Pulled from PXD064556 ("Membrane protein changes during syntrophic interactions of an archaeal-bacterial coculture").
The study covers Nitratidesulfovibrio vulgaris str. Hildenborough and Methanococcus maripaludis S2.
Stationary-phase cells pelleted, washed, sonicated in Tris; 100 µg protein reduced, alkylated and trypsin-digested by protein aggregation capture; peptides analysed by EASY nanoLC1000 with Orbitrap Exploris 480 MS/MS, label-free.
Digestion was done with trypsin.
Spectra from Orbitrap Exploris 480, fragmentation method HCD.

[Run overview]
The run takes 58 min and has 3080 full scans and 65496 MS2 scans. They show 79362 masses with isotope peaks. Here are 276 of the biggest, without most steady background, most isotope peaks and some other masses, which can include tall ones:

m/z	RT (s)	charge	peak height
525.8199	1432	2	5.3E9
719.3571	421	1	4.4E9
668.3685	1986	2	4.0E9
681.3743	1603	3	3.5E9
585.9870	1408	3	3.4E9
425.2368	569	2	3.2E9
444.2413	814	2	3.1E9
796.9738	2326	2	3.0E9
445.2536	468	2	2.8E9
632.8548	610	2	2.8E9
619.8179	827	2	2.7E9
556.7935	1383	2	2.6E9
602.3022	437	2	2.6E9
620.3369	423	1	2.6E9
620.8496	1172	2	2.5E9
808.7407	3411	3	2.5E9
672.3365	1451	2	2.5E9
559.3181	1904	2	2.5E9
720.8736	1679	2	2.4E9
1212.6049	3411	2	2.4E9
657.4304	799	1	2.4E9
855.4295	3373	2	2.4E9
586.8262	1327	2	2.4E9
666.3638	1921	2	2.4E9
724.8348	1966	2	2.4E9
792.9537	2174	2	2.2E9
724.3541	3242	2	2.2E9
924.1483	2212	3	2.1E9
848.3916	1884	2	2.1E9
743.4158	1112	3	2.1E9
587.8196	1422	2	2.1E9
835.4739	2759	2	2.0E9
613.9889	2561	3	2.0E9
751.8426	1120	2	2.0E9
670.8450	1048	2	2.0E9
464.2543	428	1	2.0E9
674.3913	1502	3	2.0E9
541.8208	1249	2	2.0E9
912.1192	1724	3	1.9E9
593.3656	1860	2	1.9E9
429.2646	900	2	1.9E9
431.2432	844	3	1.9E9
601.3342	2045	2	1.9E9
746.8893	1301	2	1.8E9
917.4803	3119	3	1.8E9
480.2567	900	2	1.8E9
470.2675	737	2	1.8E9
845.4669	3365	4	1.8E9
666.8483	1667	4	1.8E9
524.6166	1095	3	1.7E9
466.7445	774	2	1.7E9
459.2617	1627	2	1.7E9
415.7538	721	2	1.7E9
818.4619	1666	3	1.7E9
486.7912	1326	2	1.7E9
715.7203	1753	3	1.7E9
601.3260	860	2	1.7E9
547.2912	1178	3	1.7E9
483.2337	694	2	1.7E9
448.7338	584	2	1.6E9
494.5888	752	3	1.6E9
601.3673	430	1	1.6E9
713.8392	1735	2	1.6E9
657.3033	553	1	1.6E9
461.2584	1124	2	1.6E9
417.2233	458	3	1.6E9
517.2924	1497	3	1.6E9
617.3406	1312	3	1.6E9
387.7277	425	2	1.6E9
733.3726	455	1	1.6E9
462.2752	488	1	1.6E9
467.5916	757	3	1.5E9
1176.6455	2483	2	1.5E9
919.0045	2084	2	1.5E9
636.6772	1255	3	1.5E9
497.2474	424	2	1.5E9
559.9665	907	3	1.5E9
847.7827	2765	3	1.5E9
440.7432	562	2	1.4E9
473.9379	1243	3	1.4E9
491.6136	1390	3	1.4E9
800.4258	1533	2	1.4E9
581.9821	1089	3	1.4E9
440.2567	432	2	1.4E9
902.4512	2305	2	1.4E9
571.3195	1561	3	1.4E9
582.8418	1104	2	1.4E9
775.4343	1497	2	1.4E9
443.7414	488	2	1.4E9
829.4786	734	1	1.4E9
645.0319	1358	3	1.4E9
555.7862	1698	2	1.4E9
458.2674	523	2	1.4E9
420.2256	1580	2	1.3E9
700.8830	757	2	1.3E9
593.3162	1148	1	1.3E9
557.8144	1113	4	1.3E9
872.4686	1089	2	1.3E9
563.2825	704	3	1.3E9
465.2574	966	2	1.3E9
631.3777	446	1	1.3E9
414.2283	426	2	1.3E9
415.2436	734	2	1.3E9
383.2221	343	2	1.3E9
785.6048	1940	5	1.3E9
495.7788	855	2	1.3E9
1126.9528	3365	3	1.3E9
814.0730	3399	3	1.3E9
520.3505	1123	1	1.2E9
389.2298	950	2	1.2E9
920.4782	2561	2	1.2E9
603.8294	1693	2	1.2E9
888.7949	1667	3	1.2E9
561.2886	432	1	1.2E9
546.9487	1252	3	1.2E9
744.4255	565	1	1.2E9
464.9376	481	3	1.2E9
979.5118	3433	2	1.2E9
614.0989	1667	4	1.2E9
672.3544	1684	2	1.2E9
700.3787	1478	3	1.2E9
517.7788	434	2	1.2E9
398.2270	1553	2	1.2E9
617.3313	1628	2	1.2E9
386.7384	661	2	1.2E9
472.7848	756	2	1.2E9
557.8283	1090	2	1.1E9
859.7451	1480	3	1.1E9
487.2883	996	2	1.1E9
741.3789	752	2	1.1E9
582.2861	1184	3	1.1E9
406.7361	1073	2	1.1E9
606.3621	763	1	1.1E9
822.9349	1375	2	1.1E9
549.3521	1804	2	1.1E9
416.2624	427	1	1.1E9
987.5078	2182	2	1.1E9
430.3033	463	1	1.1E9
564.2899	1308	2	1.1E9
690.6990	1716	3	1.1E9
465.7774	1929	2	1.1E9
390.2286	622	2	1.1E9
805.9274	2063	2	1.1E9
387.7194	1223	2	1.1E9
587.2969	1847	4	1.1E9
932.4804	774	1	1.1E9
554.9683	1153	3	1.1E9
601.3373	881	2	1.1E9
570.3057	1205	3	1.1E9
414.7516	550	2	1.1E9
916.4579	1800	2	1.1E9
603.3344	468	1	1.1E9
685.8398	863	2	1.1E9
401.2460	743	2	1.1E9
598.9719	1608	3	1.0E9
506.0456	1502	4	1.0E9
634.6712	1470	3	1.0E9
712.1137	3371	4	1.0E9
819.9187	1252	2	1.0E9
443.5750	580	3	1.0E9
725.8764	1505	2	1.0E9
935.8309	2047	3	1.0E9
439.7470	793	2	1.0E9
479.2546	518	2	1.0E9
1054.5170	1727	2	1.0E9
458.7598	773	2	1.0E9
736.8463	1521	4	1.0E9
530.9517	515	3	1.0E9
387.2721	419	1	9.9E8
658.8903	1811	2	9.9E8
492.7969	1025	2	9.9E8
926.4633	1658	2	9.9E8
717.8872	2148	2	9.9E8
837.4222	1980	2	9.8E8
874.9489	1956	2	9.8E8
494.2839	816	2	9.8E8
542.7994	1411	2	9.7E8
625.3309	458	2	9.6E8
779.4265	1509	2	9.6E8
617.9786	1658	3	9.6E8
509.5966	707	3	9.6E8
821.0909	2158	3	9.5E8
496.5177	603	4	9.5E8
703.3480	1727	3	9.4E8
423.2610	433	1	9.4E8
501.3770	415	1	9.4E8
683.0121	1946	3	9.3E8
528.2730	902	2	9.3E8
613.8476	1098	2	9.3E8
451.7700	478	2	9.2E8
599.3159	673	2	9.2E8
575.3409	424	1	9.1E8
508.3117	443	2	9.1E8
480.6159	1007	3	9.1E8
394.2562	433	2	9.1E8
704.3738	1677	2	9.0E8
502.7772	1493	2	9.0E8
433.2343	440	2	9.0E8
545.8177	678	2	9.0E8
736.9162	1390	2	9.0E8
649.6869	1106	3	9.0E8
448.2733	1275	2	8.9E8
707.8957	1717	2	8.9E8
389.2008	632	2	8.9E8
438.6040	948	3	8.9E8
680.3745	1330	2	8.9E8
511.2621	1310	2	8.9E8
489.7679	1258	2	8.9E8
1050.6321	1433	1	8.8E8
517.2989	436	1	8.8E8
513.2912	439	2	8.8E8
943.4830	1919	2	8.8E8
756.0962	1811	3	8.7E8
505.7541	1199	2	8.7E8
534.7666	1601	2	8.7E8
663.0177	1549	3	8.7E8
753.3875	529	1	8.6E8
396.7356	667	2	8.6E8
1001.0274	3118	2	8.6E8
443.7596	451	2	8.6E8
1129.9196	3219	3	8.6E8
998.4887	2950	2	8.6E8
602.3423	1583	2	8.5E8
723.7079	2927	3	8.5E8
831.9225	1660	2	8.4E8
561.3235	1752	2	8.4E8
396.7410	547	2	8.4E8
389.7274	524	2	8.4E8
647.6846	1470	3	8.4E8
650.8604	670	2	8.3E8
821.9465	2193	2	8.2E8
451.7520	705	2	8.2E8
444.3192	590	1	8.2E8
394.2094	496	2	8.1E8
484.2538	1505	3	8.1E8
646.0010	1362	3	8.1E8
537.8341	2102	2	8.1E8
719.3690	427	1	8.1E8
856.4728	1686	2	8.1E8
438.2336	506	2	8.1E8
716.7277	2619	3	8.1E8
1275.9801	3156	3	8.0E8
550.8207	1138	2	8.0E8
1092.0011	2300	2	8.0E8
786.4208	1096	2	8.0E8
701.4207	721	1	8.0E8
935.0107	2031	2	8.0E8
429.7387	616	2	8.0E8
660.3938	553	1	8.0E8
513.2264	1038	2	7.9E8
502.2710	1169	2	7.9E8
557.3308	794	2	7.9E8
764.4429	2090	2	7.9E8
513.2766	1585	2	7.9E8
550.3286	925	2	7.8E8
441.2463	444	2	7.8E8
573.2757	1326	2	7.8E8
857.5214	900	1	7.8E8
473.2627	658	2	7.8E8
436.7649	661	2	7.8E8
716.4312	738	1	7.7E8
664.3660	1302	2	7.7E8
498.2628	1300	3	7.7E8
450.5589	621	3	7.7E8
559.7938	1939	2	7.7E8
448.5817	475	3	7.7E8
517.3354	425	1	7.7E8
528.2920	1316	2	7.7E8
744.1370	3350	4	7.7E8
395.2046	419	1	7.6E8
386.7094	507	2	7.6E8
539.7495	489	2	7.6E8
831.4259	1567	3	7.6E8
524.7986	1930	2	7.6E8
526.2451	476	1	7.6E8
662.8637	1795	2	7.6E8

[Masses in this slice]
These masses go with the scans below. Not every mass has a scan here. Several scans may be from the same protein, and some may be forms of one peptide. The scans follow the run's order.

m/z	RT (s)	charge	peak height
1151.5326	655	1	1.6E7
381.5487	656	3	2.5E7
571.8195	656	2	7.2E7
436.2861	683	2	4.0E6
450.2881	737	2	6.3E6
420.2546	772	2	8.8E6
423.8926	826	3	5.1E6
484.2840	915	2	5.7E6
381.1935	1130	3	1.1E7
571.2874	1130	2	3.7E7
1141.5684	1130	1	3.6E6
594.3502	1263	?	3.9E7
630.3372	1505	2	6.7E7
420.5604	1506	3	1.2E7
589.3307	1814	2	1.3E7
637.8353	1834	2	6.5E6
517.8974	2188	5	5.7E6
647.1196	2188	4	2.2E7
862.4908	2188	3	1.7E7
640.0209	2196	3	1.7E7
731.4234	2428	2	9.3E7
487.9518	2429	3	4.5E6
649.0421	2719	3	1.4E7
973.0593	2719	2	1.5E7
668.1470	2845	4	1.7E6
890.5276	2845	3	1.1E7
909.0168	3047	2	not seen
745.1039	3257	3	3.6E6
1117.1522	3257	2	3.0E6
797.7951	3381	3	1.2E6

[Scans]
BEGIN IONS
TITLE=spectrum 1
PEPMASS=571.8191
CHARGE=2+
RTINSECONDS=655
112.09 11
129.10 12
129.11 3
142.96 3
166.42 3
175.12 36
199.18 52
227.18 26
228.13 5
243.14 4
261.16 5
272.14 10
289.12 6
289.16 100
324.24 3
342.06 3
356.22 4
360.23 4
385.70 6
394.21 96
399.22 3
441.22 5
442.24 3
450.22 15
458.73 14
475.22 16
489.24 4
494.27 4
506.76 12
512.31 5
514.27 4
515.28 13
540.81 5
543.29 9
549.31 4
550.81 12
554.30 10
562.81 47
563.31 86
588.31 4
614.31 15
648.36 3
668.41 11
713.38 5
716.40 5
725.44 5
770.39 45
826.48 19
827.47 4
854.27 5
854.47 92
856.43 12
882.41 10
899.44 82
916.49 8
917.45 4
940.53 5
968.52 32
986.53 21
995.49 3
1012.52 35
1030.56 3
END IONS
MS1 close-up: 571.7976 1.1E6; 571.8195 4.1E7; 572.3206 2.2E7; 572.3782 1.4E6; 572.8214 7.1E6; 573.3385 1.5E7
Best candidate: ILEGVRGENR (prob. 99%)
What each peak is: 175.12 y_1+, 289.16 y_2+, 475.22 y_4+, 394.21 y_7++, 458.73 y_8++, 515.28 y_9++, 227.18 b_2+, 356.22 b_3+, 512.31 b_5+, 668.41 b_6+, 725.44 b_7+, 854.47 b_8+, 968.52 b_9+, 272.14 y_2-NH3+, 614.31 y_5-NH3+, 713.38 y_6-NH3+, 770.39 y_7-NH3+, 385.70 y_7-NH3++, 899.44 y_8-NH3+, 450.22 y_8-NH3++, 1012.52 y_9-NH3+, 506.76 y_9-NH3++, 199.18 a_2+, 826.48 a_8+, 940.53 a_9+, 562.81 precursor-H2O++, 563.31 precursor-NH3++, 243.14 int(LE), 442.24 int(EGVR), 112.09 R-NH3 immonium, 129.11 R immonium

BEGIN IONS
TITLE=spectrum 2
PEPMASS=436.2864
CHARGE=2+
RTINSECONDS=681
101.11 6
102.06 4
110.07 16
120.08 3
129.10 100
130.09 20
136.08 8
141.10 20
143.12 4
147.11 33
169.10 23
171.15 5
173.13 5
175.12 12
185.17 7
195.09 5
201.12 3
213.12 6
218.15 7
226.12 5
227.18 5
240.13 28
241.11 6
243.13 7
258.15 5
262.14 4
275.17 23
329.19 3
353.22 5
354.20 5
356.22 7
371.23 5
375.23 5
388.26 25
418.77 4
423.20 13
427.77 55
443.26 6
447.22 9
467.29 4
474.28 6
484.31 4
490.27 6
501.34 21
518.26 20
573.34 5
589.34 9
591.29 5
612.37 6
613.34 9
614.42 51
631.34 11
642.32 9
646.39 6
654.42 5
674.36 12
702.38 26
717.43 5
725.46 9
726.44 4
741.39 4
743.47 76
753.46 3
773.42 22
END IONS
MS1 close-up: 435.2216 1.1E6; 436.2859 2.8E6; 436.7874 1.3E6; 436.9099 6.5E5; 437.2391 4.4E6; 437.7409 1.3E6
Best candidate: KEIIIGAK (prob. 99%)
What each peak is: 147.11 y_1+, 218.15 y_2+, 275.17 y_3+, 388.26 y_4+, 501.34 y_5+, 614.42 y_6+, 743.47 y_7+, 258.15 b_2+, 371.23 b_3+, 484.31 b_4+, 654.42 b_6+, 725.46 b_7+, 129.10 y_1-H2O+, 130.09 y_1-NH3+, 201.12 y_2-NH3+, 726.44 y_7-NH3+, 240.13 b_2-H2O+, 353.22 b_3-H2O+, 354.20 b_3-NH3+, 467.29 b_4-NH3+, 101.11 a_1+, 427.77 precursor-NH3++, 227.18 int(II), 243.13 int(EI), 356.22 int(EII), 102.06 E immonium

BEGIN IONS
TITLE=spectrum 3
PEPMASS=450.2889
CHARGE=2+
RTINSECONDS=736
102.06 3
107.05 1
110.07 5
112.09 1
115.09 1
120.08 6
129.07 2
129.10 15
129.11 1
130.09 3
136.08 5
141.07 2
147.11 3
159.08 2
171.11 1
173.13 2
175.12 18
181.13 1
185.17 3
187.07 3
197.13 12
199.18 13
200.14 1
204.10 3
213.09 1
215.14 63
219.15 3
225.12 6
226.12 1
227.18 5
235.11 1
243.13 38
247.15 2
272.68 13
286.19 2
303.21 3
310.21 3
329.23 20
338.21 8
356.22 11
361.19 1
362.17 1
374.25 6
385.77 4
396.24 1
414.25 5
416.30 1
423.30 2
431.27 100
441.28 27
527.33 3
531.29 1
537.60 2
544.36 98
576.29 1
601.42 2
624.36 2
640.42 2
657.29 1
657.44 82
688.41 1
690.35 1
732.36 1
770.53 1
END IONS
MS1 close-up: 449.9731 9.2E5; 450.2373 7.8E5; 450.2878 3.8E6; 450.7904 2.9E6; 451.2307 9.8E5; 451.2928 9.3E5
Best candidate: EIIIGAKR (prob. 99%)
What each peak is: 175.12 y_1+, 303.21 y_2+, 374.25 y_3+, 431.27 y_4+, 544.36 y_5+, 272.68 y_5++, 657.44 y_6+, 329.23 y_6++, 770.53 y_7+, 385.77 y_7++, 243.13 b_2+, 356.22 b_3+, 286.19 y_2-NH3+, 414.25 y_4-NH3+, 527.33 y_5-NH3+, 225.12 b_2-H2O+, 338.21 b_3-H2O+, 102.06 a_1+, 215.14 a_2+, 441.28 precursor-H2O++, 129.07 int(GA), 171.11 int(IG), 199.18 int(II-CO), 200.14 int(AK), 227.18 int(II), 112.09 R-NH3 immonium, 129.11 R immonium

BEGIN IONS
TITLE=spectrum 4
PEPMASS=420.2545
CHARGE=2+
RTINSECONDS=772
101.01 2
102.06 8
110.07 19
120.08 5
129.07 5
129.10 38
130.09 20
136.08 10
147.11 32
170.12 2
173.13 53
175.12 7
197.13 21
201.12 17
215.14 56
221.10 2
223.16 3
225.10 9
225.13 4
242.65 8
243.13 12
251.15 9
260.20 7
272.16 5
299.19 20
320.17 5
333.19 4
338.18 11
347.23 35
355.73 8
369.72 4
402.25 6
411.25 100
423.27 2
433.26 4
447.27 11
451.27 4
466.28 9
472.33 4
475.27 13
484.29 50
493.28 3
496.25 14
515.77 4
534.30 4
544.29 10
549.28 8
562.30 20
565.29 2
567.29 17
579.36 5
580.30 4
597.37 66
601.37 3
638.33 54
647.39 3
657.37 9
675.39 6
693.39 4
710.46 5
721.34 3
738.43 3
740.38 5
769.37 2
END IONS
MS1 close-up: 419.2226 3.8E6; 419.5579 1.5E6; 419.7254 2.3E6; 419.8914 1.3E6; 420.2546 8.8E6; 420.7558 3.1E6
Best candidate: EILHSLK (prob. 99%)
What each peak is: 147.11 y_1+, 260.20 y_2+, 347.23 y_3+, 484.29 y_4+, 242.65 y_4++, 597.37 y_5+, 299.19 y_5++, 710.46 y_6+, 355.73 y_6++, 243.13 b_2+, 493.28 b_4+, 580.30 b_5+, 693.39 b_6+, 129.10 y_1-H2O+, 130.09 y_1-NH3+, 466.28 y_4-H2O+, 579.36 y_5-H2O+, 225.13 b_2-H2O+, 475.27 b_4-H2O+, 562.30 b_5-H2O+, 675.39 b_6-H2O+, 102.06 a_1+, 215.14 a_2+, 411.25 precursor-H2O++, 173.13 int(SL-CO), 201.12 int(SL), 223.16 int(LH-CO), 225.10 int(HS), 251.15 int(LH), 320.17 int(LHS-H2O), 338.18 int(LHS), 451.27 int(ILHS), 110.07 H immonium

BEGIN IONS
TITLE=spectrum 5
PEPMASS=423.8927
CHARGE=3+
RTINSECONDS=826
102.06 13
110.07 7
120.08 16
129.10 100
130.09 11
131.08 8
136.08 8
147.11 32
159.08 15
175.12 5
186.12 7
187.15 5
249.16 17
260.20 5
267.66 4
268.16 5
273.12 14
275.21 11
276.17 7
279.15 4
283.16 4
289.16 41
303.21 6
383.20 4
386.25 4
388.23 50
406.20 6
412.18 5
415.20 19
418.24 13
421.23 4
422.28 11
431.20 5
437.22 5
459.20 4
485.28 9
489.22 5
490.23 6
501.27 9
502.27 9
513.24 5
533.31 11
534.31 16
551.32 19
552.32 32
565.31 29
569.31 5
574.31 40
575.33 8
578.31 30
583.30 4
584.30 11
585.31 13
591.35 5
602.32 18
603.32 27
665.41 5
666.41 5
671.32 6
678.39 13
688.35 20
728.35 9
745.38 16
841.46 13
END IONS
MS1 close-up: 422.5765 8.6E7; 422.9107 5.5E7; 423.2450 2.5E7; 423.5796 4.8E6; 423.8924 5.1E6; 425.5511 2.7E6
Best candidate: NGEKYLFDRK (prob. 99%)
What each peak is: 147.11 y_1+, 303.21 y_2+, 418.24 y_3+, 565.31 y_4+, 283.16 y_4++, 678.39 y_5+, 841.46 y_6+, 421.23 y_6++, 485.28 y_7++, 578.31 y_9++, 129.10 y_1-H2O+, 130.09 y_1-NH3+, 569.31 y_9-H2O++, 412.18 b_4-NH3+, 273.12 a_3+, 552.32 int(KYLF), 102.06 E immonium, 120.08 F immonium, 136.08 Y immonium
Probable co-eluting peptide: SGKIDTIEFKK/3 at m/z 422.58, with 275.21 y_2+, 422.28 y_3+, 501.27 b_5+, 551.32 y_4+, 602.32 b_6+

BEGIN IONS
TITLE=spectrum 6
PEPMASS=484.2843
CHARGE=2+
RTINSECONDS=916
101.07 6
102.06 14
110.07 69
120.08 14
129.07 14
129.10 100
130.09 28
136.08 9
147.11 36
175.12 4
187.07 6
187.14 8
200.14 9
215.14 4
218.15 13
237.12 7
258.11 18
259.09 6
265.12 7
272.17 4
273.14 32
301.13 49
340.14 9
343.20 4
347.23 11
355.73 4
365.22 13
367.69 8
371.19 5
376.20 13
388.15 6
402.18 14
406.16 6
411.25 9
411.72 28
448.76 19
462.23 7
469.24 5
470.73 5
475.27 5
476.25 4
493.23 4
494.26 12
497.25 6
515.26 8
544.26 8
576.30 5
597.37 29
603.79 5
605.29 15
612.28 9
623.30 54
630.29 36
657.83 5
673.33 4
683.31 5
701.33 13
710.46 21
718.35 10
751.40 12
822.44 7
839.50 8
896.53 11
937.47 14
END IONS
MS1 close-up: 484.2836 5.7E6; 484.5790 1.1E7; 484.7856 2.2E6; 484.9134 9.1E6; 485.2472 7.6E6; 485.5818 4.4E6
Compared with scan 4, this peptide measures about 128.06 Da heavier. The peaks in common include that scan's y_1+, y_3+, y_5+, y_6+ and y_6++. Shifted by that mass: scan 4's b_2+ to 371.19 (b_4+ here).
Best candidate: AGEILHSLK (prob. 99%)
What each peak is: 147.11 y_1+, 347.23 y_3+, 597.37 y_5+, 710.46 y_6+, 355.73 y_6++, 839.50 y_7+, 896.53 y_8+, 448.76 y_8++, 129.07 b_2+, 258.11 b_3+, 371.19 b_4+, 129.10 y_1-H2O+, 130.09 y_1-NH3+, 411.25 y_7-H2O++, 101.07 a_2+, 343.20 a_4+, 102.06 E immonium, 110.07 H immonium

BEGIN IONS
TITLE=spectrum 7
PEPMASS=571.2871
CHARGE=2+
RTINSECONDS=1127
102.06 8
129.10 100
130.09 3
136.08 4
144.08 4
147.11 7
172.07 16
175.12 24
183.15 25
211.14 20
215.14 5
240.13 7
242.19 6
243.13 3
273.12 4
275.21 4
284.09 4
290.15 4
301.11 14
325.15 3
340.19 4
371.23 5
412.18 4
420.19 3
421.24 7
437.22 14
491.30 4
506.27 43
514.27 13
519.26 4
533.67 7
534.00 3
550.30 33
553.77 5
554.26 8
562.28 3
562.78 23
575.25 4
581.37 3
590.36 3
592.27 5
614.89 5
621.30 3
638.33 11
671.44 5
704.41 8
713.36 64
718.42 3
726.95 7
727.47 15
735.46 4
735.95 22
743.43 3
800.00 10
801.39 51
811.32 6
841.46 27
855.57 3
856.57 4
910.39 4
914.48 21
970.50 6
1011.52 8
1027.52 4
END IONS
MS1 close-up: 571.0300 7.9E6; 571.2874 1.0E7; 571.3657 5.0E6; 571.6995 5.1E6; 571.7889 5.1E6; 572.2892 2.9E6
Relative to scan 5, this peptide measures about 128.10 Da lighter. Moved by the same mass: that scan's y_2+ to 175.12 (y_1+ here), y_3+ to 290.15 (y_2+ here), y_4+ to 437.22 (y_3+ here), y_5+ to 550.30 (y_4+ here), y_6+ to 713.36 (y_5+ here).
Best candidate: NGEKYLFDR (prob. 99%)
What each peak is: 175.12 y_1+, 290.15 y_2+, 437.22 y_3+, 550.30 y_4+, 713.36 y_5+, 841.46 y_6+, 421.24 y_6++, 970.50 y_7+, 1027.52 y_8+, 514.27 y_8++, 172.07 b_2+, 301.11 b_3+, 592.27 b_5+, 420.19 y_3-NH3+, 284.09 b_3-NH3+, 412.18 b_4-NH3+, 575.25 b_5-NH3+, 144.08 a_2+, 273.12 a_3+, 562.28 precursor-H2O++, 562.78 precursor-NH3++, 102.06 E immonium, 136.08 Y immonium
Probable co-eluting peptide: IKEIASTLKPLEIKK/3 at m/z 571.03, with 147.11 y_1+, 242.19 b_2+, 275.21 y_2+, 371.23 b_3+, 727.47 y_6+, 743.43 b_7+, 855.57 y_7+

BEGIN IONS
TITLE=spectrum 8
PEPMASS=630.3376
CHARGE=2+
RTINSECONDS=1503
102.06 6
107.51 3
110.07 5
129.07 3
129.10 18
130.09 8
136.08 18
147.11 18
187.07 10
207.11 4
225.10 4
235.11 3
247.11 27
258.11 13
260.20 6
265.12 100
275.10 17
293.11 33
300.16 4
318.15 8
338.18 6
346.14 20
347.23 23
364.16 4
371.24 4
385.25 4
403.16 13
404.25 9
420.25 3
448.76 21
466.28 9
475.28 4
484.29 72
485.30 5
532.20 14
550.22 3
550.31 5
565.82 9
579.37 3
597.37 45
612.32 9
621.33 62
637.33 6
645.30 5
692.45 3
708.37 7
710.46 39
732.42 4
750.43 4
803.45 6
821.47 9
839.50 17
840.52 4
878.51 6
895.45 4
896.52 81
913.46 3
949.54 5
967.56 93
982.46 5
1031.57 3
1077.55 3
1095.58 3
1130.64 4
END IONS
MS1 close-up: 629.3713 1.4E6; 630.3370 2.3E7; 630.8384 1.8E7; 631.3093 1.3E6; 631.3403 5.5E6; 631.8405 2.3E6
Compared with scan 6, this peptide measures about 292.11 Da heavier. The peaks in common include that scan's y_1+, y_3+, y_5+, y_6+, y_7+, y_8+ and y_8++. Shifted by that mass: that scan's b_3+ to 550.22 (b_5+ here).
Best candidate: EYAGEILHSLK (prob. 99%)
What each peak is: 147.11 y_1+, 260.20 y_2+, 347.23 y_3+, 484.29 y_4+, 597.37 y_5+, 710.46 y_6+, 839.50 y_7+, 420.25 y_7++, 896.52 y_8+, 448.76 y_8++, 967.56 y_9+, 565.82 y_10++, 293.11 b_2+, 550.22 b_5+, 129.10 y_1-H2O+, 130.09 y_1-NH3+, 466.28 y_4-H2O+, 579.37 y_5-H2O+, 692.45 y_6-H2O+, 878.51 y_8-H2O+, 275.10 b_2-H2O+, 346.14 b_3-H2O+, 403.16 b_4-H2O+, 532.20 b_5-H2O+, 982.46 b_9-H2O+, 102.06 a_1+, 265.12 a_2+, 621.33 precursor-H2O++, 129.07 int(AG), 187.07 int(GE), 225.10 int(HS), 258.11 int(AGE), 300.16 int(GEI), 338.18 int(LHS), 110.07 H immonium, 136.08 Y immonium

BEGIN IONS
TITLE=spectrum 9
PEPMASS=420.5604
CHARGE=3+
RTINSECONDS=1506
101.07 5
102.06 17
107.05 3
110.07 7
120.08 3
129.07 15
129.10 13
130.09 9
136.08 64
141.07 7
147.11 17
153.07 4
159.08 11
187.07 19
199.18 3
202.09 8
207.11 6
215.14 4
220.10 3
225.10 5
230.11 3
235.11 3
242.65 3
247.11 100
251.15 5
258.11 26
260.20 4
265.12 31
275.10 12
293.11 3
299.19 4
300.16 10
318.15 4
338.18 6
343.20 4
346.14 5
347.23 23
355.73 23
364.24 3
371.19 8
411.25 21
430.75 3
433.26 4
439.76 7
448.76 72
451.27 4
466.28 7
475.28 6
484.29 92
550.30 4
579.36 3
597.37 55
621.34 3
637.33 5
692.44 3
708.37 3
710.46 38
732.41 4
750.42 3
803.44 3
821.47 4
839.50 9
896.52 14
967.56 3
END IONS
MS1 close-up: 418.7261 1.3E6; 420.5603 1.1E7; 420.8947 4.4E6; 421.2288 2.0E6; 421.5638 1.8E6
The same neutral mass as scan 8, at another charge and at about the same time. Recurring here: that scan's y_3+, y_4+, y_5+, y_6+, y_7+, y_8+, y_8++ and y_9+.
Best candidate: EYAGEILHSLK (prob. 99%)
What each peak is: 147.11 y_1+, 260.20 y_2+, 347.23 y_3+, 484.29 y_4+, 242.65 y_4++, 597.37 y_5+, 299.19 y_5++, 710.46 y_6+, 355.73 y_6++, 839.50 y_7+, 896.52 y_8+, 448.76 y_8++, 967.56 y_9+, 293.11 b_2+, 129.10 y_1-H2O+, 130.09 y_1-NH3+, 466.28 y_4-H2O+, 579.36 y_5-H2O+, 692.44 y_6-H2O+, 411.25 y_7-H2O++, 439.76 y_8-H2O++, 475.28 y_9-H2O++, 275.10 b_2-H2O+, 346.14 b_3-H2O+, 102.06 a_1+, 265.12 a_2+, 101.07 int(AG-CO), 129.07 int(AG), 159.08 int(GE-CO), 187.07 int(GE), 207.11 int(YA-CO), 225.10 int(HS), 235.11 int(YA), 251.15 int(LH), 258.11 int(AGE), 300.16 int(GEI), 338.18 int(LHS), 364.24 int(ILH), 371.19 int(AGEI), 451.27 int(ILHS), 110.07 H immonium, 136.08 Y immonium

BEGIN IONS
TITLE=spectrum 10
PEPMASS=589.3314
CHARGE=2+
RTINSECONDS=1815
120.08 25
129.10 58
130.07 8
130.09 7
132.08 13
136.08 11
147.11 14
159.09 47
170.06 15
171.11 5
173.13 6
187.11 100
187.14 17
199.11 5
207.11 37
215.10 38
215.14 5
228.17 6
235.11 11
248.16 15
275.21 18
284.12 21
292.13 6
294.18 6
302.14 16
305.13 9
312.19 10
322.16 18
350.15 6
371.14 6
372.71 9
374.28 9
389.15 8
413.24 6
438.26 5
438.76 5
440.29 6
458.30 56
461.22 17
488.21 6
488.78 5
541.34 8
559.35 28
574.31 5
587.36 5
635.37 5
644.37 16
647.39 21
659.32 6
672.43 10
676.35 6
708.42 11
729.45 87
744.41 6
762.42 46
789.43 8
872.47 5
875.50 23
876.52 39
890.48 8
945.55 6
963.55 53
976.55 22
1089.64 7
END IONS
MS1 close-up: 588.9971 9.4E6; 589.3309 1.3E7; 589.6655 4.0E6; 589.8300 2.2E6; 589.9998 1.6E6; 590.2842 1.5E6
Best candidate: DVSFGITPITK (prob. 99%)
What each peak is: 147.11 y_1+, 248.16 y_2+, 458.30 y_4+, 559.35 y_5+, 672.43 y_6+, 729.45 y_7+, 876.52 y_8+, 438.76 y_8++, 963.55 y_9+, 215.10 b_2+, 302.14 b_3+, 129.10 y_1-H2O+, 130.09 y_1-NH3+, 440.29 y_4-H2O+, 541.34 y_5-H2O+, 945.55 y_9-H2O+, 284.12 b_3-H2O+, 488.21 b_5-H2O+, 187.11 a_2+, 171.11 int(GI), 199.11 int(TP), 207.11 int(SF-CO), 215.14 int(IT), 235.11 int(SF), 292.13 int(SFG), 294.18 int(ITP-H2O), 312.19 int(ITP), 413.24 int(TPIT), 120.08 F immonium

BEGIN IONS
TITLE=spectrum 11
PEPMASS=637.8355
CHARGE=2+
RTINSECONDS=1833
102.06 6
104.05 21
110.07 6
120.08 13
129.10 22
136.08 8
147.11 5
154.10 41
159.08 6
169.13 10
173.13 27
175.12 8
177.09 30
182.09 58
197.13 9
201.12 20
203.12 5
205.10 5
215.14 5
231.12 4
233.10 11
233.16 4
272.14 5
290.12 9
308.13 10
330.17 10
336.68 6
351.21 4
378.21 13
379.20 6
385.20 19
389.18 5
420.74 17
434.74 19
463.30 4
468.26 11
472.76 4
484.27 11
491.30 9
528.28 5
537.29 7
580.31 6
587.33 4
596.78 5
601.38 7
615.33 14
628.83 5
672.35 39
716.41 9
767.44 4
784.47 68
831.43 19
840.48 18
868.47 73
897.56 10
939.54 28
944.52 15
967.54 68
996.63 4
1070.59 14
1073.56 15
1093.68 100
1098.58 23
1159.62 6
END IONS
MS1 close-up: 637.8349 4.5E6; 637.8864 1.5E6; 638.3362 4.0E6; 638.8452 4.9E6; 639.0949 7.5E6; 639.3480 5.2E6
Best candidate: RDPVFGPVVMTG (prob. 99%)
What each peak is: 177.09 y_2+, 308.13 y_3+, 272.14 b_2+, 468.26 b_4+, 615.33 b_5+, 672.35 b_6+, 336.68 b_6++, 385.20 b_7++, 868.47 b_8+, 434.74 b_8++, 967.54 b_9+, 484.27 b_9++, 1098.58 b_10+, 159.08 y_2-H2O+, 290.12 y_3-H2O+, 389.18 y_4-H2O+, 587.33 a_5+, 840.48 a_8+, 939.54 a_9+, 1070.59 a_10+, 628.83 precursor-H2O++, 104.05 M immonium, 120.08 F immonium

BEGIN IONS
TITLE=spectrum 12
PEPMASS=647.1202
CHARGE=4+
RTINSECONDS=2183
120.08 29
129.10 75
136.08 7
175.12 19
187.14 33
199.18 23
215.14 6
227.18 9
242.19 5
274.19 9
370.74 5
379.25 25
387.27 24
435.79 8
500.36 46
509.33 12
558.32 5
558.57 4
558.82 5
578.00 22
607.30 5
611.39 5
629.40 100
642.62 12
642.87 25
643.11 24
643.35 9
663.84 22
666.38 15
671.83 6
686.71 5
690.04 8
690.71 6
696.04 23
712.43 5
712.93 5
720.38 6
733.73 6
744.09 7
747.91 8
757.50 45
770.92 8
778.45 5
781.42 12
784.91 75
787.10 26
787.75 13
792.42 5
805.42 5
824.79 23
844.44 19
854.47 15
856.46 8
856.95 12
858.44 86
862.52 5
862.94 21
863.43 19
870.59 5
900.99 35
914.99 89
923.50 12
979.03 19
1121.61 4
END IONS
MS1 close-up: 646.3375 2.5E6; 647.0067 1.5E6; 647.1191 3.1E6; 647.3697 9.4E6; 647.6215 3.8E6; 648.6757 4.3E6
Compared with scan 1, this peptide measures about 1442.83 Da heavier. The peaks in common include scan 1's b_2+, b_8+ and y_1+.
Best candidate: ILEGVRGENRSDIEFLKELIVR (prob. 99%)
What each peak is: 175.12 y_1+, 274.19 y_2+, 387.27 y_3+, 500.36 y_4+, 629.40 y_5+, 757.50 y_6+, 379.25 y_6++, 870.59 y_7+, 435.79 y_7++, 509.33 y_8++, 578.00 y_14+++, 744.09 y_19+++, 558.32 y_19++++, 787.10 y_20+++, 824.79 y_21+++, 227.18 b_2+, 854.47 b_8+, 663.84 b_12++, 720.38 b_13++, 784.91 b_14++, 858.44 b_15++, 914.99 b_16++, 979.03 b_17++, 696.04 b_18+++, 733.73 b_19+++, 611.39 y_5-H2O+, 370.74 y_6-NH3++, 199.18 a_2+, 642.62 precursor-H2O++++, 642.87 precursor-NH3++++, 242.19 int(LK), 120.08 F immonium, 558.57 y_19++++ isotope, 558.82 y_19++++ 2nd isotope, 643.11 precursor-NH3++++ isotope

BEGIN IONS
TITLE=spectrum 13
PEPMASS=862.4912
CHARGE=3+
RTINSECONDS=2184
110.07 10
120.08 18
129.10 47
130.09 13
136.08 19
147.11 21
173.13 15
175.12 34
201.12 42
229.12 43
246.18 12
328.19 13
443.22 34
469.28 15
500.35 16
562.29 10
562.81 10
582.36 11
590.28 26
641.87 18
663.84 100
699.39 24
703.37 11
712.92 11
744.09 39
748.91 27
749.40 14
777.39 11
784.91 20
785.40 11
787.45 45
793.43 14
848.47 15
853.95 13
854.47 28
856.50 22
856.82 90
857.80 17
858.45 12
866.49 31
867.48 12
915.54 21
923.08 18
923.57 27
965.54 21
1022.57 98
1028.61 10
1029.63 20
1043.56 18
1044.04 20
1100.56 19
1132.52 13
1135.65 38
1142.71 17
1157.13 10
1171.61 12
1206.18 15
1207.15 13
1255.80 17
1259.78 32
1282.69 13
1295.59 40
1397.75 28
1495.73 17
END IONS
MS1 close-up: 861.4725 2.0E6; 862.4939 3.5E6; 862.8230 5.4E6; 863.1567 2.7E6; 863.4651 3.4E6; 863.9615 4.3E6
Same neutral mass as scan 12, in a different charge state and at about the same time. Recurring here: scan 12's b_8+, b_12++, b_14++, b_15++, y_1+, y_4+ and y_19+++.
Best candidate: ILEGVRGENRSDIEFLKELIVR (prob. 90%)
What each peak is: 175.12 y_1+, 500.35 y_4+, 1259.78 y_10+, 866.49 y_14++, 744.09 y_19+++, 854.47 b_8+, 562.81 b_10++, 663.84 b_12++, 784.91 b_14++, 858.45 b_15++, 1043.56 b_18++, 1206.18 b_21++, 1171.61 y_20-NH3++, 856.50 precursor-H2O+++, 856.82 precursor-NH3+++, 120.08 F immonium

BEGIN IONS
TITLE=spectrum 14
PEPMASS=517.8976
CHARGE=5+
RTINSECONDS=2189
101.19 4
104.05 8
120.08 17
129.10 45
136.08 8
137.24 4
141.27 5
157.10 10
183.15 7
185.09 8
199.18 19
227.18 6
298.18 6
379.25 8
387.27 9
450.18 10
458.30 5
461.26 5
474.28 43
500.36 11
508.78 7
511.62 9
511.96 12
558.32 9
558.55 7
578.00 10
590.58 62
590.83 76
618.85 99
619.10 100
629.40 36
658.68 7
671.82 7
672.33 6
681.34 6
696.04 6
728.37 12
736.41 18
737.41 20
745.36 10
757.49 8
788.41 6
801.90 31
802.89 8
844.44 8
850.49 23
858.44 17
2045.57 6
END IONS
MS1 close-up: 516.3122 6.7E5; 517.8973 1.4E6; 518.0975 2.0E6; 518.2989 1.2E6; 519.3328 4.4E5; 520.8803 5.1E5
Same neutral mass as scan 12, in a different charge state and at about the same time. Recurring here: that scan's b_15++, b_18+++, y_3+, y_4+, y_5+, y_6+, y_6++ and y_14+++.
Best candidate: ILEGVRGENRSDIEFLKELIVR (prob. 90%)
What each peak is: 387.27 y_3+, 500.36 y_4+, 629.40 y_5+, 757.49 y_6+, 379.25 y_6++, 578.00 y_14+++, 227.18 b_2+, 858.44 b_15++, 696.04 b_18+++, 199.18 a_2+, 120.08 F immonium

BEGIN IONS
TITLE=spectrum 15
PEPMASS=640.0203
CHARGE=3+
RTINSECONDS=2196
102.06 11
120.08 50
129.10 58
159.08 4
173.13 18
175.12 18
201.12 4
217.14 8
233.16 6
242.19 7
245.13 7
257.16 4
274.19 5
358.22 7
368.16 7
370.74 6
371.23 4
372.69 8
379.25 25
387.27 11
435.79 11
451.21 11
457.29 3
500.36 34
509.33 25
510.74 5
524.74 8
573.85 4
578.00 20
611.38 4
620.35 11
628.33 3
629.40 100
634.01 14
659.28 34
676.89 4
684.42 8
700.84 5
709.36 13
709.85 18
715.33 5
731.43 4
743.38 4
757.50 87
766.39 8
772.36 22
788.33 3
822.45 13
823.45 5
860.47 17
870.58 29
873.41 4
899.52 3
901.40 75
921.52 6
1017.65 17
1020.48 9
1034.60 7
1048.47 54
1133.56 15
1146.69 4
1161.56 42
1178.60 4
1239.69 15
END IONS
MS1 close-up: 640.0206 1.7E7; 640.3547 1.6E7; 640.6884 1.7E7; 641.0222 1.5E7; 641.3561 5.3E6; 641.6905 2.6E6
Relative to scan 14, this peptide measures about 667.41 Da lighter. The peaks in common include scan 14's y_3+, y_4+, y_5+, y_6+, y_6++ and y_14+++. Moved by the same mass, divided by the ion's charge: scan 14's b_15++ to 524.74 (b_9++ here).
Best candidate: GENRSDIEFLKELIVR (prob. 99%)
What each peak is: 175.12 y_1+, 274.19 y_2+, 387.27 y_3+, 500.36 y_4+, 629.40 y_5+, 757.50 y_6+, 379.25 y_6++, 870.58 y_7+, 435.79 y_7++, 1017.65 y_8+, 509.33 y_8++, 1146.69 y_9+, 573.85 y_9++, 731.43 y_12++, 578.00 y_14+++, 659.28 b_6+, 772.36 b_7+, 901.40 b_8+, 451.21 b_8++, 1048.47 b_9+, 524.74 b_9++, 1161.56 b_10+, 709.85 b_12++, 766.39 b_13++, 257.16 y_2-NH3+, 370.74 y_6-NH3++, 700.84 b_12-H2O++, 159.08 a_2+, 873.41 a_8+, 1020.48 a_9+, 1133.56 a_10+, 634.01 precursor-H2O+++, 242.19 int(LK), 102.06 E immonium, 120.08 F immonium

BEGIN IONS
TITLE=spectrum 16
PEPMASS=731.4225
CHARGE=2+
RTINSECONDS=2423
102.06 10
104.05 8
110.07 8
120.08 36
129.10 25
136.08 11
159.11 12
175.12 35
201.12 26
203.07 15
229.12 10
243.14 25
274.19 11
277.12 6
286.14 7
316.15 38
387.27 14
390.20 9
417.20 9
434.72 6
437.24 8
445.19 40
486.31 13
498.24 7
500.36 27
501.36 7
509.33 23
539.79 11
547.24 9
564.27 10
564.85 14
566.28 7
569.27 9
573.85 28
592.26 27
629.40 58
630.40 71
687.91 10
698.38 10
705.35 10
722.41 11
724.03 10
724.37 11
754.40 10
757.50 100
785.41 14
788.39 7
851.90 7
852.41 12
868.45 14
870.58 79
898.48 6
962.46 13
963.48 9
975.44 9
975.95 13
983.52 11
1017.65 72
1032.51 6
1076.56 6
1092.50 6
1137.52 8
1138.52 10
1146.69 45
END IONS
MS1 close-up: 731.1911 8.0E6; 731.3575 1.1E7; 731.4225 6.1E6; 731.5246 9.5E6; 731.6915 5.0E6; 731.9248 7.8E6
Relative to scan 15, this peptide measures about 456.21 Da lighter. Recurring here: that scan's y_4+, y_5+, y_6+, y_7+, y_8+, y_8++, y_9+ and y_9++. Moved by the same mass: scan 15's b_6+ to 203.07 (b_2+ here), b_7+ to 316.15 (b_3+ here), b_8+ to 445.19 (b_4+ here), b_9+ to 592.26 (b_5+ here), b_10+ to 705.35 (b_6+ here).
Best candidate: SDIEFLKELIVR (prob. 99%)
What each peak is: 175.12 y_1+, 274.19 y_2+, 387.27 y_3+, 500.36 y_4+, 629.40 y_5+, 757.50 y_6+, 870.58 y_7+, 1017.65 y_8+, 509.33 y_8++, 1146.69 y_9+, 573.85 y_9++, 630.40 y_10++, 687.91 y_11++, 203.07 b_2+, 316.15 b_3+, 445.19 b_4+, 592.26 b_5+, 705.35 b_6+, 564.85 y_9-H2O++, 417.20 a_4+, 564.27 a_5+, 722.41 precursor-H2O++, 201.12 int(DI-CO), 229.12 int(DI), 243.14 int(IE), 277.12 int(EF), 390.20 int(IEF), 102.06 E immonium, 120.08 F immonium

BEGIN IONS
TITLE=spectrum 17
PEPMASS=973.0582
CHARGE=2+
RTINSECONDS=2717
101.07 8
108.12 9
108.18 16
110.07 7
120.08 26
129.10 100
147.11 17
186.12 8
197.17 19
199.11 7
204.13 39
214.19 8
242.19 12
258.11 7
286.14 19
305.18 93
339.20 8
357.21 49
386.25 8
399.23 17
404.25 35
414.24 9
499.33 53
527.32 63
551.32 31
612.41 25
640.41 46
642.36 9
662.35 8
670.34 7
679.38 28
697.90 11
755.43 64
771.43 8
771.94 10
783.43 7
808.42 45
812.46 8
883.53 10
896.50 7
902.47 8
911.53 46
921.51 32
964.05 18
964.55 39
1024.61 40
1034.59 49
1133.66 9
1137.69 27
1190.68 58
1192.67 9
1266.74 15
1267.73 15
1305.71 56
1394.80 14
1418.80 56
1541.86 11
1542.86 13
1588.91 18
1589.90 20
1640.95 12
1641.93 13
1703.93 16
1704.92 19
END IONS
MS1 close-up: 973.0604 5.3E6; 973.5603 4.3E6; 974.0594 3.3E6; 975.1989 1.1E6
Best candidate: KIDGIIDGVLIEQFVTGK (prob. 99%)
What each peak is: 147.11 y_1+, 204.13 y_2+, 305.18 y_3+, 404.25 y_4+, 551.32 y_5+, 679.38 y_6+, 808.42 y_7+, 921.51 y_8+, 1034.59 y_9+, 1133.66 y_10+, 1190.68 y_11+, 1305.71 y_12+, 1418.80 y_13+, 1588.91 y_15+, 1703.93 y_16+, 242.19 b_2+, 357.21 b_3+, 414.24 b_4+, 527.32 b_5+, 640.41 b_6+, 755.43 b_7+, 812.46 b_8+, 911.53 b_9+, 1024.61 b_10+, 1137.69 b_11+, 1266.74 b_12+, 1394.80 b_13+, 697.90 b_13++, 1541.86 b_14+, 771.43 b_14++, 1640.95 b_15+, 129.10 y_1-H2O+, 186.12 y_2-H2O+, 386.25 y_4-H2O+, 662.35 y_6-NH3+, 339.20 b_3-H2O+, 214.19 a_2+, 499.33 a_5+, 612.41 a_6+, 883.53 a_9+, 964.05 precursor-H2O++, 964.55 precursor-NH3++, 258.11 int(EQ), 286.14 int(IDG), 399.23 int(IDGI), 101.07 Q immonium, 120.08 F immonium, 1267.73 b_12+ isotope, 1542.86 b_14+ isotope, 1589.90 y_15+ isotope

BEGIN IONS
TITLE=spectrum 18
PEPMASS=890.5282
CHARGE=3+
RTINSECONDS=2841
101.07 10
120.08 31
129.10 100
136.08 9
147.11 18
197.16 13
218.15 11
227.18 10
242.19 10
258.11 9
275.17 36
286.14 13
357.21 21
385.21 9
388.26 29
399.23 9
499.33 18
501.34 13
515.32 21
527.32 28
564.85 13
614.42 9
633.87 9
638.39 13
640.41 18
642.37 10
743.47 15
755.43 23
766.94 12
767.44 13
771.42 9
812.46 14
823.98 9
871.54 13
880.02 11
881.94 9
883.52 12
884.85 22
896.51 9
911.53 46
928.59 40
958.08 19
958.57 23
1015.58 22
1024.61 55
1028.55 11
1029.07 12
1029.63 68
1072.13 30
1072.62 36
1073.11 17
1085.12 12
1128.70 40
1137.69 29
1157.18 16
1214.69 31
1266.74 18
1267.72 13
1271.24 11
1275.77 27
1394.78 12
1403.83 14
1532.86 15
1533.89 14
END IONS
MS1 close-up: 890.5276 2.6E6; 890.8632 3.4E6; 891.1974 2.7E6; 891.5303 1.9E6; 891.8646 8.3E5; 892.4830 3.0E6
Relative to scan 17, the neutral mass is about 724.46 Da heavier. Recurring here: that scan's b_8+, b_9+, b_10+, b_11+, b_12+, b_13+, b_14++ and y_1+. Moved by the same mass: scan 17's y_2+ to 928.59 (y_9+ here), y_3+ to 1029.63 (y_10+ here), y_4+ to 1128.70 (y_11+ here), y_5+ to 1275.77 (y_12+ here), y_6+ to 1403.83 (y_13+ here).
Best candidate: KIDGIIDGVLIEQFVTGKEIIIGAK (prob. 99%)
What each peak is: 147.11 y_1+, 218.15 y_2+, 275.17 y_3+, 388.26 y_4+, 501.34 y_5+, 614.42 y_6+, 743.47 y_7+, 928.59 y_9+, 1029.63 y_10+, 515.32 y_10++, 1128.70 y_11+, 564.85 y_11++, 1275.77 y_12+, 638.39 y_12++, 1403.83 y_13+, 1532.86 y_14+, 766.94 y_14++, 880.02 y_16++, 958.08 y_18++, 1015.58 y_19++, 1072.13 y_20++, 1157.18 y_22++, 1214.69 y_23++, 1271.24 y_24++, 242.19 b_2+, 357.21 b_3+, 527.32 b_5+, 640.41 b_6+, 755.43 b_7+, 812.46 b_8+, 911.53 b_9+, 1024.61 b_10+, 1137.69 b_11+, 1266.74 b_12+, 633.87 b_12++, 1394.78 b_13+, 771.42 b_14++, 1085.12 b_20++, 129.10 y_1-H2O+, 499.33 a_5+, 884.85 precursor-NH3+++, 227.18 int(II), 258.11 int(EQ), 286.14 int(IDG), 385.21 int(IDGV), 399.23 int(IDGI), 101.07 Q immonium, 120.08 F immonium

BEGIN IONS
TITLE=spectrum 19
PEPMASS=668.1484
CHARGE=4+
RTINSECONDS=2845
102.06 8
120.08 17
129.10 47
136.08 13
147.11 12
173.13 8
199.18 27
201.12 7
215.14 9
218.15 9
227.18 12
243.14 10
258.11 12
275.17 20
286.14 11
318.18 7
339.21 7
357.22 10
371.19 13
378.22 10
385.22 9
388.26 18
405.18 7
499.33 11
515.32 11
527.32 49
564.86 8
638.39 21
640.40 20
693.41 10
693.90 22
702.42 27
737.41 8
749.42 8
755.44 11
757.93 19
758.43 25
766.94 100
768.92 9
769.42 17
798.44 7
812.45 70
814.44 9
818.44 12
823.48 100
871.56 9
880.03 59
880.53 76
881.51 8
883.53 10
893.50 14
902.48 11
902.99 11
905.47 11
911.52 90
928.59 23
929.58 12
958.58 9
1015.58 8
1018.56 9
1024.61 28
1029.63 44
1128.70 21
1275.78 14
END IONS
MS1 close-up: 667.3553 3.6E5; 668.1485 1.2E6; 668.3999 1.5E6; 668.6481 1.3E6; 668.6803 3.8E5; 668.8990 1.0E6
Same neutral mass as scan 18, at another charge and at about the same time. The peaks in common include scan 18's y_10+, y_10++, y_11+, y_11++, y_12++, y_14++, y_16++ and y_19++.
Best candidate: KIDGIIDGVLIEQFVTGKEIIIGAK (prob. 99%)
What each peak is: 147.11 y_1+, 218.15 y_2+, 275.17 y_3+, 388.26 y_4+, 871.56 y_8+, 1029.63 y_10+, 515.32 y_10++, 1128.70 y_11+, 564.86 y_11++, 638.39 y_12++, 702.42 y_13++, 766.94 y_14++, 823.48 y_15++, 880.03 y_16++, 1015.58 y_19++, 357.22 b_3+, 527.32 b_5+, 640.40 b_6+, 755.44 b_7+, 378.22 b_7++, 812.45 b_8+, 911.52 b_9+, 1024.61 b_10+, 129.10 y_1-H2O+, 201.12 y_2-NH3+, 693.41 y_13-H2O++, 693.90 y_13-NH3++, 757.93 y_14-H2O++, 758.43 y_14-NH3++, 339.21 b_3-H2O+, 893.50 b_9-H2O+, 499.33 a_5+, 883.53 a_9+, 199.18 int(II-CO), 215.14 int(IE-CO), 227.18 int(II), 243.14 int(IE), 258.11 int(EQ), 286.14 int(IDG), 371.19 int(IEQ), 405.18 int(EQF), 102.06 E immonium, 120.08 F immonium, 880.53 y_16++ isotope

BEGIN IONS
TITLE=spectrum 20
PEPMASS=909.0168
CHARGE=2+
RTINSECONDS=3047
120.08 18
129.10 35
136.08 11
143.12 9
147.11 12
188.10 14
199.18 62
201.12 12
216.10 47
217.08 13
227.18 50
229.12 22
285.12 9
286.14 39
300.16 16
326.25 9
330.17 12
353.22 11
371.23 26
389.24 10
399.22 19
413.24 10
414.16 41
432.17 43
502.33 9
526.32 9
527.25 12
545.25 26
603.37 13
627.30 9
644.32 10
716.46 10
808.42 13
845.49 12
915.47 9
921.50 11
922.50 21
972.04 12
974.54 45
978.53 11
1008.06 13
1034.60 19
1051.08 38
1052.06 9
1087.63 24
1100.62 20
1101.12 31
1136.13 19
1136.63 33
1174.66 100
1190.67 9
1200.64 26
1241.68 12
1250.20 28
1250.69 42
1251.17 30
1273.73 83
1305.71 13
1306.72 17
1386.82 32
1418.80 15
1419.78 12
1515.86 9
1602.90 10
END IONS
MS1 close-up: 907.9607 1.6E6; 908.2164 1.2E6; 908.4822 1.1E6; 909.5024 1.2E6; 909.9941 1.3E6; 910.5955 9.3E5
Against scan 17, this peptide measures about 128.08 Da lighter. The peaks in common include scan 17's y_1+, y_7+, y_8+, y_9+, y_11+, y_12+ and y_13+.
Best candidate: IDGIIDGVLIEQFVTGK (prob. 90%)
What each peak is: 147.11 y_1+, 808.42 y_7+, 921.50 y_8+, 1034.60 y_9+, 1190.67 y_11+, 1305.71 y_12+, 1418.80 y_13+, 229.12 b_2+, 286.14 b_3+, 399.22 b_4+, 129.10 y_1-H2O+, 201.12 a_2+, 371.23 a_4+, 120.08 F immonium, 1306.72 y_12+ isotope

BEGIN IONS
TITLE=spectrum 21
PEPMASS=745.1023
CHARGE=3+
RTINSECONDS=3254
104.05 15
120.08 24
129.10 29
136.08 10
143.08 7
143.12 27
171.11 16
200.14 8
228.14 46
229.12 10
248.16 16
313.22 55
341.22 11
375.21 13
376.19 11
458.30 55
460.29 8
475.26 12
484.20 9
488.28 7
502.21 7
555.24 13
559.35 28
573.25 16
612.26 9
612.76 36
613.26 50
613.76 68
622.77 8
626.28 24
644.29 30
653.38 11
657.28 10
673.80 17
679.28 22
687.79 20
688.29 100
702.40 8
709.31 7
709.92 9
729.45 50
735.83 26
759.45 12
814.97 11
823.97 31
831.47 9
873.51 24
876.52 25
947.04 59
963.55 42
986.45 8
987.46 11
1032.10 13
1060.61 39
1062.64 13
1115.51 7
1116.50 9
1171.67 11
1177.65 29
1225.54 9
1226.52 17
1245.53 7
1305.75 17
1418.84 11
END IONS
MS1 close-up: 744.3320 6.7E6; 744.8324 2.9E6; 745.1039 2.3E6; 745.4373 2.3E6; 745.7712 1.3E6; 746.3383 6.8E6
Against scan 10, the neutral mass is about 1055.64 Da heavier. Recurring here: that scan's y_2+, y_4+, y_5+, y_7+, y_8+ and y_9+.
Best candidate: LGGIFVEVLKDVSFGITPITK (prob. 99%)
What each peak is: 248.16 y_2+, 458.30 y_4+, 559.35 y_5+, 729.45 y_7+, 876.52 y_8+, 963.55 y_9+, 1062.64 y_10+, 1177.65 y_11+, 1305.75 y_12+, 653.38 y_12++, 1418.84 y_13+, 709.92 y_13++, 759.45 y_14++, 823.97 y_15++, 873.51 y_16++, 947.04 y_17++, 1032.10 y_19++, 1060.61 y_20++, 171.11 b_2+, 228.14 b_3+, 341.22 b_4+, 488.28 b_5+, 1171.67 b_11+, 129.10 y_1-H2O+, 814.97 y_15-H2O++, 143.12 a_2+, 200.14 a_3+, 313.22 a_4+, 460.29 a_5+, 229.12 int(VE), 375.21 int(GGIF), 376.19 int(FVE), 475.26 int(FVEV), 120.08 F immonium

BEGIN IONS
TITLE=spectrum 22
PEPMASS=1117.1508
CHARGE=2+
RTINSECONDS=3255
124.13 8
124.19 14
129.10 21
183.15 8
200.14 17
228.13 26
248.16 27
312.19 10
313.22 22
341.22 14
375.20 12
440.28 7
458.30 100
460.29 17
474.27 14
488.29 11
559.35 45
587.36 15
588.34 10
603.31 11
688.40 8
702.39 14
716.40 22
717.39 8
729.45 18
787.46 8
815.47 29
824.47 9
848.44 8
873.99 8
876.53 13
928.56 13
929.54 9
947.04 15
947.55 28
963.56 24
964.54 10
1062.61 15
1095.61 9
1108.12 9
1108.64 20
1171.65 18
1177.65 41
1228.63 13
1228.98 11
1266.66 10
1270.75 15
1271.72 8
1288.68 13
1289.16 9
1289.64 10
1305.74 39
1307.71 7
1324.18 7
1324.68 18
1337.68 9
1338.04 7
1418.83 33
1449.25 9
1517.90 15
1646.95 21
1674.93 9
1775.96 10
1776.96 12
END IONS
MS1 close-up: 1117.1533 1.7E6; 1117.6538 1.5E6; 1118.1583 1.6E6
Same neutral mass as scan 21, at another charge and at about the same time. The peaks in common include that scan's y_7+, y_8+, y_9+, y_10+, y_11+, y_12+, y_13+ and y_17++.
Best candidate: LGGIFVEVLKDVSFGITPITK (prob. 99%)
What each peak is: 248.16 y_2+, 458.30 y_4+, 559.35 y_5+, 729.45 y_7+, 876.53 y_8+, 963.56 y_9+, 1062.61 y_10+, 1177.65 y_11+, 1305.74 y_12+, 1418.83 y_13+, 1517.90 y_14+, 1646.95 y_15+, 947.04 y_17++, 228.13 b_3+, 341.22 b_4+, 488.29 b_5+, 587.36 b_6+, 716.40 b_7+, 815.47 b_8+, 928.56 b_9+, 1270.75 b_12+, 1674.93 b_16+, 129.10 y_1-H2O+, 440.28 y_4-H2O+, 200.14 a_3+, 313.22 a_4+, 460.29 a_5+, 1108.64 precursor-NH3++, 312.19 int(ITP), 375.20 int(GGIF), 947.55 y_17++ isotope

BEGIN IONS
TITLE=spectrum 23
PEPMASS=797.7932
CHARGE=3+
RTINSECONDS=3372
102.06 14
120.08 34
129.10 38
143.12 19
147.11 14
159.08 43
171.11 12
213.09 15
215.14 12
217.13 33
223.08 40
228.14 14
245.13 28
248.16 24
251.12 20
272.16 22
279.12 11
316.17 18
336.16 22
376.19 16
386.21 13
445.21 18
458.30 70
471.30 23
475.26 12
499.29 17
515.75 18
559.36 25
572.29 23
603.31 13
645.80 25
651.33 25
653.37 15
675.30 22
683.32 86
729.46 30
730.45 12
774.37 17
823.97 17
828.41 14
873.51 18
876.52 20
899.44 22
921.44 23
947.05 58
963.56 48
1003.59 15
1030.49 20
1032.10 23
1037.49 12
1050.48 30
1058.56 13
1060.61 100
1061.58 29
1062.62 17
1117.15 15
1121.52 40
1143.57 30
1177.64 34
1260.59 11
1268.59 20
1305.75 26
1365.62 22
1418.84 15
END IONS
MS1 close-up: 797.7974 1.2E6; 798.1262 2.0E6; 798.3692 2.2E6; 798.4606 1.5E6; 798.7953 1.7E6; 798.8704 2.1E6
Relative to scan 22, this peptide measures about 158.07 Da heavier. Recurring here: that scan's y_7+, y_8+, y_9+, y_10+, y_11+, y_12+, y_13+ and y_17++. Moved by the same mass: scan 22's b_3+ to 386.21 (b_5+ here), b_4+ to 499.29 (b_6+ here).
Best candidate: TGLGGIFVEVLKDVSFGITPITK (prob. 99%)
What each peak is: 147.11 y_1+, 248.16 y_2+, 458.30 y_4+, 729.46 y_7+, 876.52 y_8+, 963.56 y_9+, 1062.62 y_10+, 1177.64 y_11+, 1305.75 y_12+, 653.37 y_12++, 1418.84 y_13+, 823.97 y_15++, 873.51 y_16++, 947.05 y_17++, 1003.59 y_18++, 1032.10 y_19++, 1060.61 y_20++, 1117.15 y_21++, 159.08 b_2+, 272.16 b_3+, 386.21 b_5+, 499.29 b_6+, 129.10 y_1-H2O+, 471.30 a_6+, 143.12 int(GL-CO), 171.11 int(GL), 215.14 int(IT), 228.14 int(GLG), 376.19 int(FVE), 102.06 E immonium, 120.08 F immonium

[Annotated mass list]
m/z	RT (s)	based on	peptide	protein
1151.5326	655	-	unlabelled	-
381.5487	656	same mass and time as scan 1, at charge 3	ILEGVRGENR	acd
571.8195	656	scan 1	ILEGVRGENR	acd
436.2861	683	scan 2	KEIIIGAK	acd
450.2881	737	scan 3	EIIIGAKR	acd
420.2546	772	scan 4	EILHSLK	acd
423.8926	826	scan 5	NGEKYLFDRK	acd
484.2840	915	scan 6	AGEILHSLK	acd
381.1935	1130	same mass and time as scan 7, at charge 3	NGEKYLFDR	acd
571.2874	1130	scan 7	NGEKYLFDR	acd
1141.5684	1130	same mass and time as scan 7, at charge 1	NGEKYLFDR	acd
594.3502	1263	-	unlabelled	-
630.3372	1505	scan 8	EYAGEILHSLK	acd
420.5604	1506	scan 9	EYAGEILHSLK	acd
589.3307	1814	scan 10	DVSFGITPITK	acd
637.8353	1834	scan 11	RDPVFGPVVMTG	acd
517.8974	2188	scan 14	ILEGVRGENRSDIEFLKELIVR	acd
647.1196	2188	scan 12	ILEGVRGENRSDIEFLKELIVR	acd
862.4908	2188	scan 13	ILEGVRGENRSDIEFLKELIVR	acd
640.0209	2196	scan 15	GENRSDIEFLKELIVR	acd
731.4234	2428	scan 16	SDIEFLKELIVR	acd
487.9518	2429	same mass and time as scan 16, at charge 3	SDIEFLKELIVR	acd
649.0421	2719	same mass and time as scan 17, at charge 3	KIDGIIDGVLIEQFVTGK	acd
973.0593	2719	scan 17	KIDGIIDGVLIEQFVTGK	acd
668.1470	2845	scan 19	KIDGIIDGVLIEQFVTGKEIIIGAK	acd
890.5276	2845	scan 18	KIDGIIDGVLIEQFVTGKEIIIGAK	acd
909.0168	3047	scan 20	IDGIIDGVLIEQFVTGK	acd
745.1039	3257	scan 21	LGGIFVEVLKDVSFGITPITK	acd
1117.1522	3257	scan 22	LGGIFVEVLKDVSFGITPITK	acd
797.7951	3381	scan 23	TGLGGIFVEVLKDVSFGITPITK	acd

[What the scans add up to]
- Scans 1, 2, 3, 4, 5, 6, 7, 8, 9, 10, 11, 12, 13, 14, 15, 16, 17, 18, 19, 20, 21, 22 and 23: 18 peptides of acetate--CoA ligase (ADP-forming) (acd, Q6M0L7). These scans cover residues 562-639 and 643-664 of its 702 residues.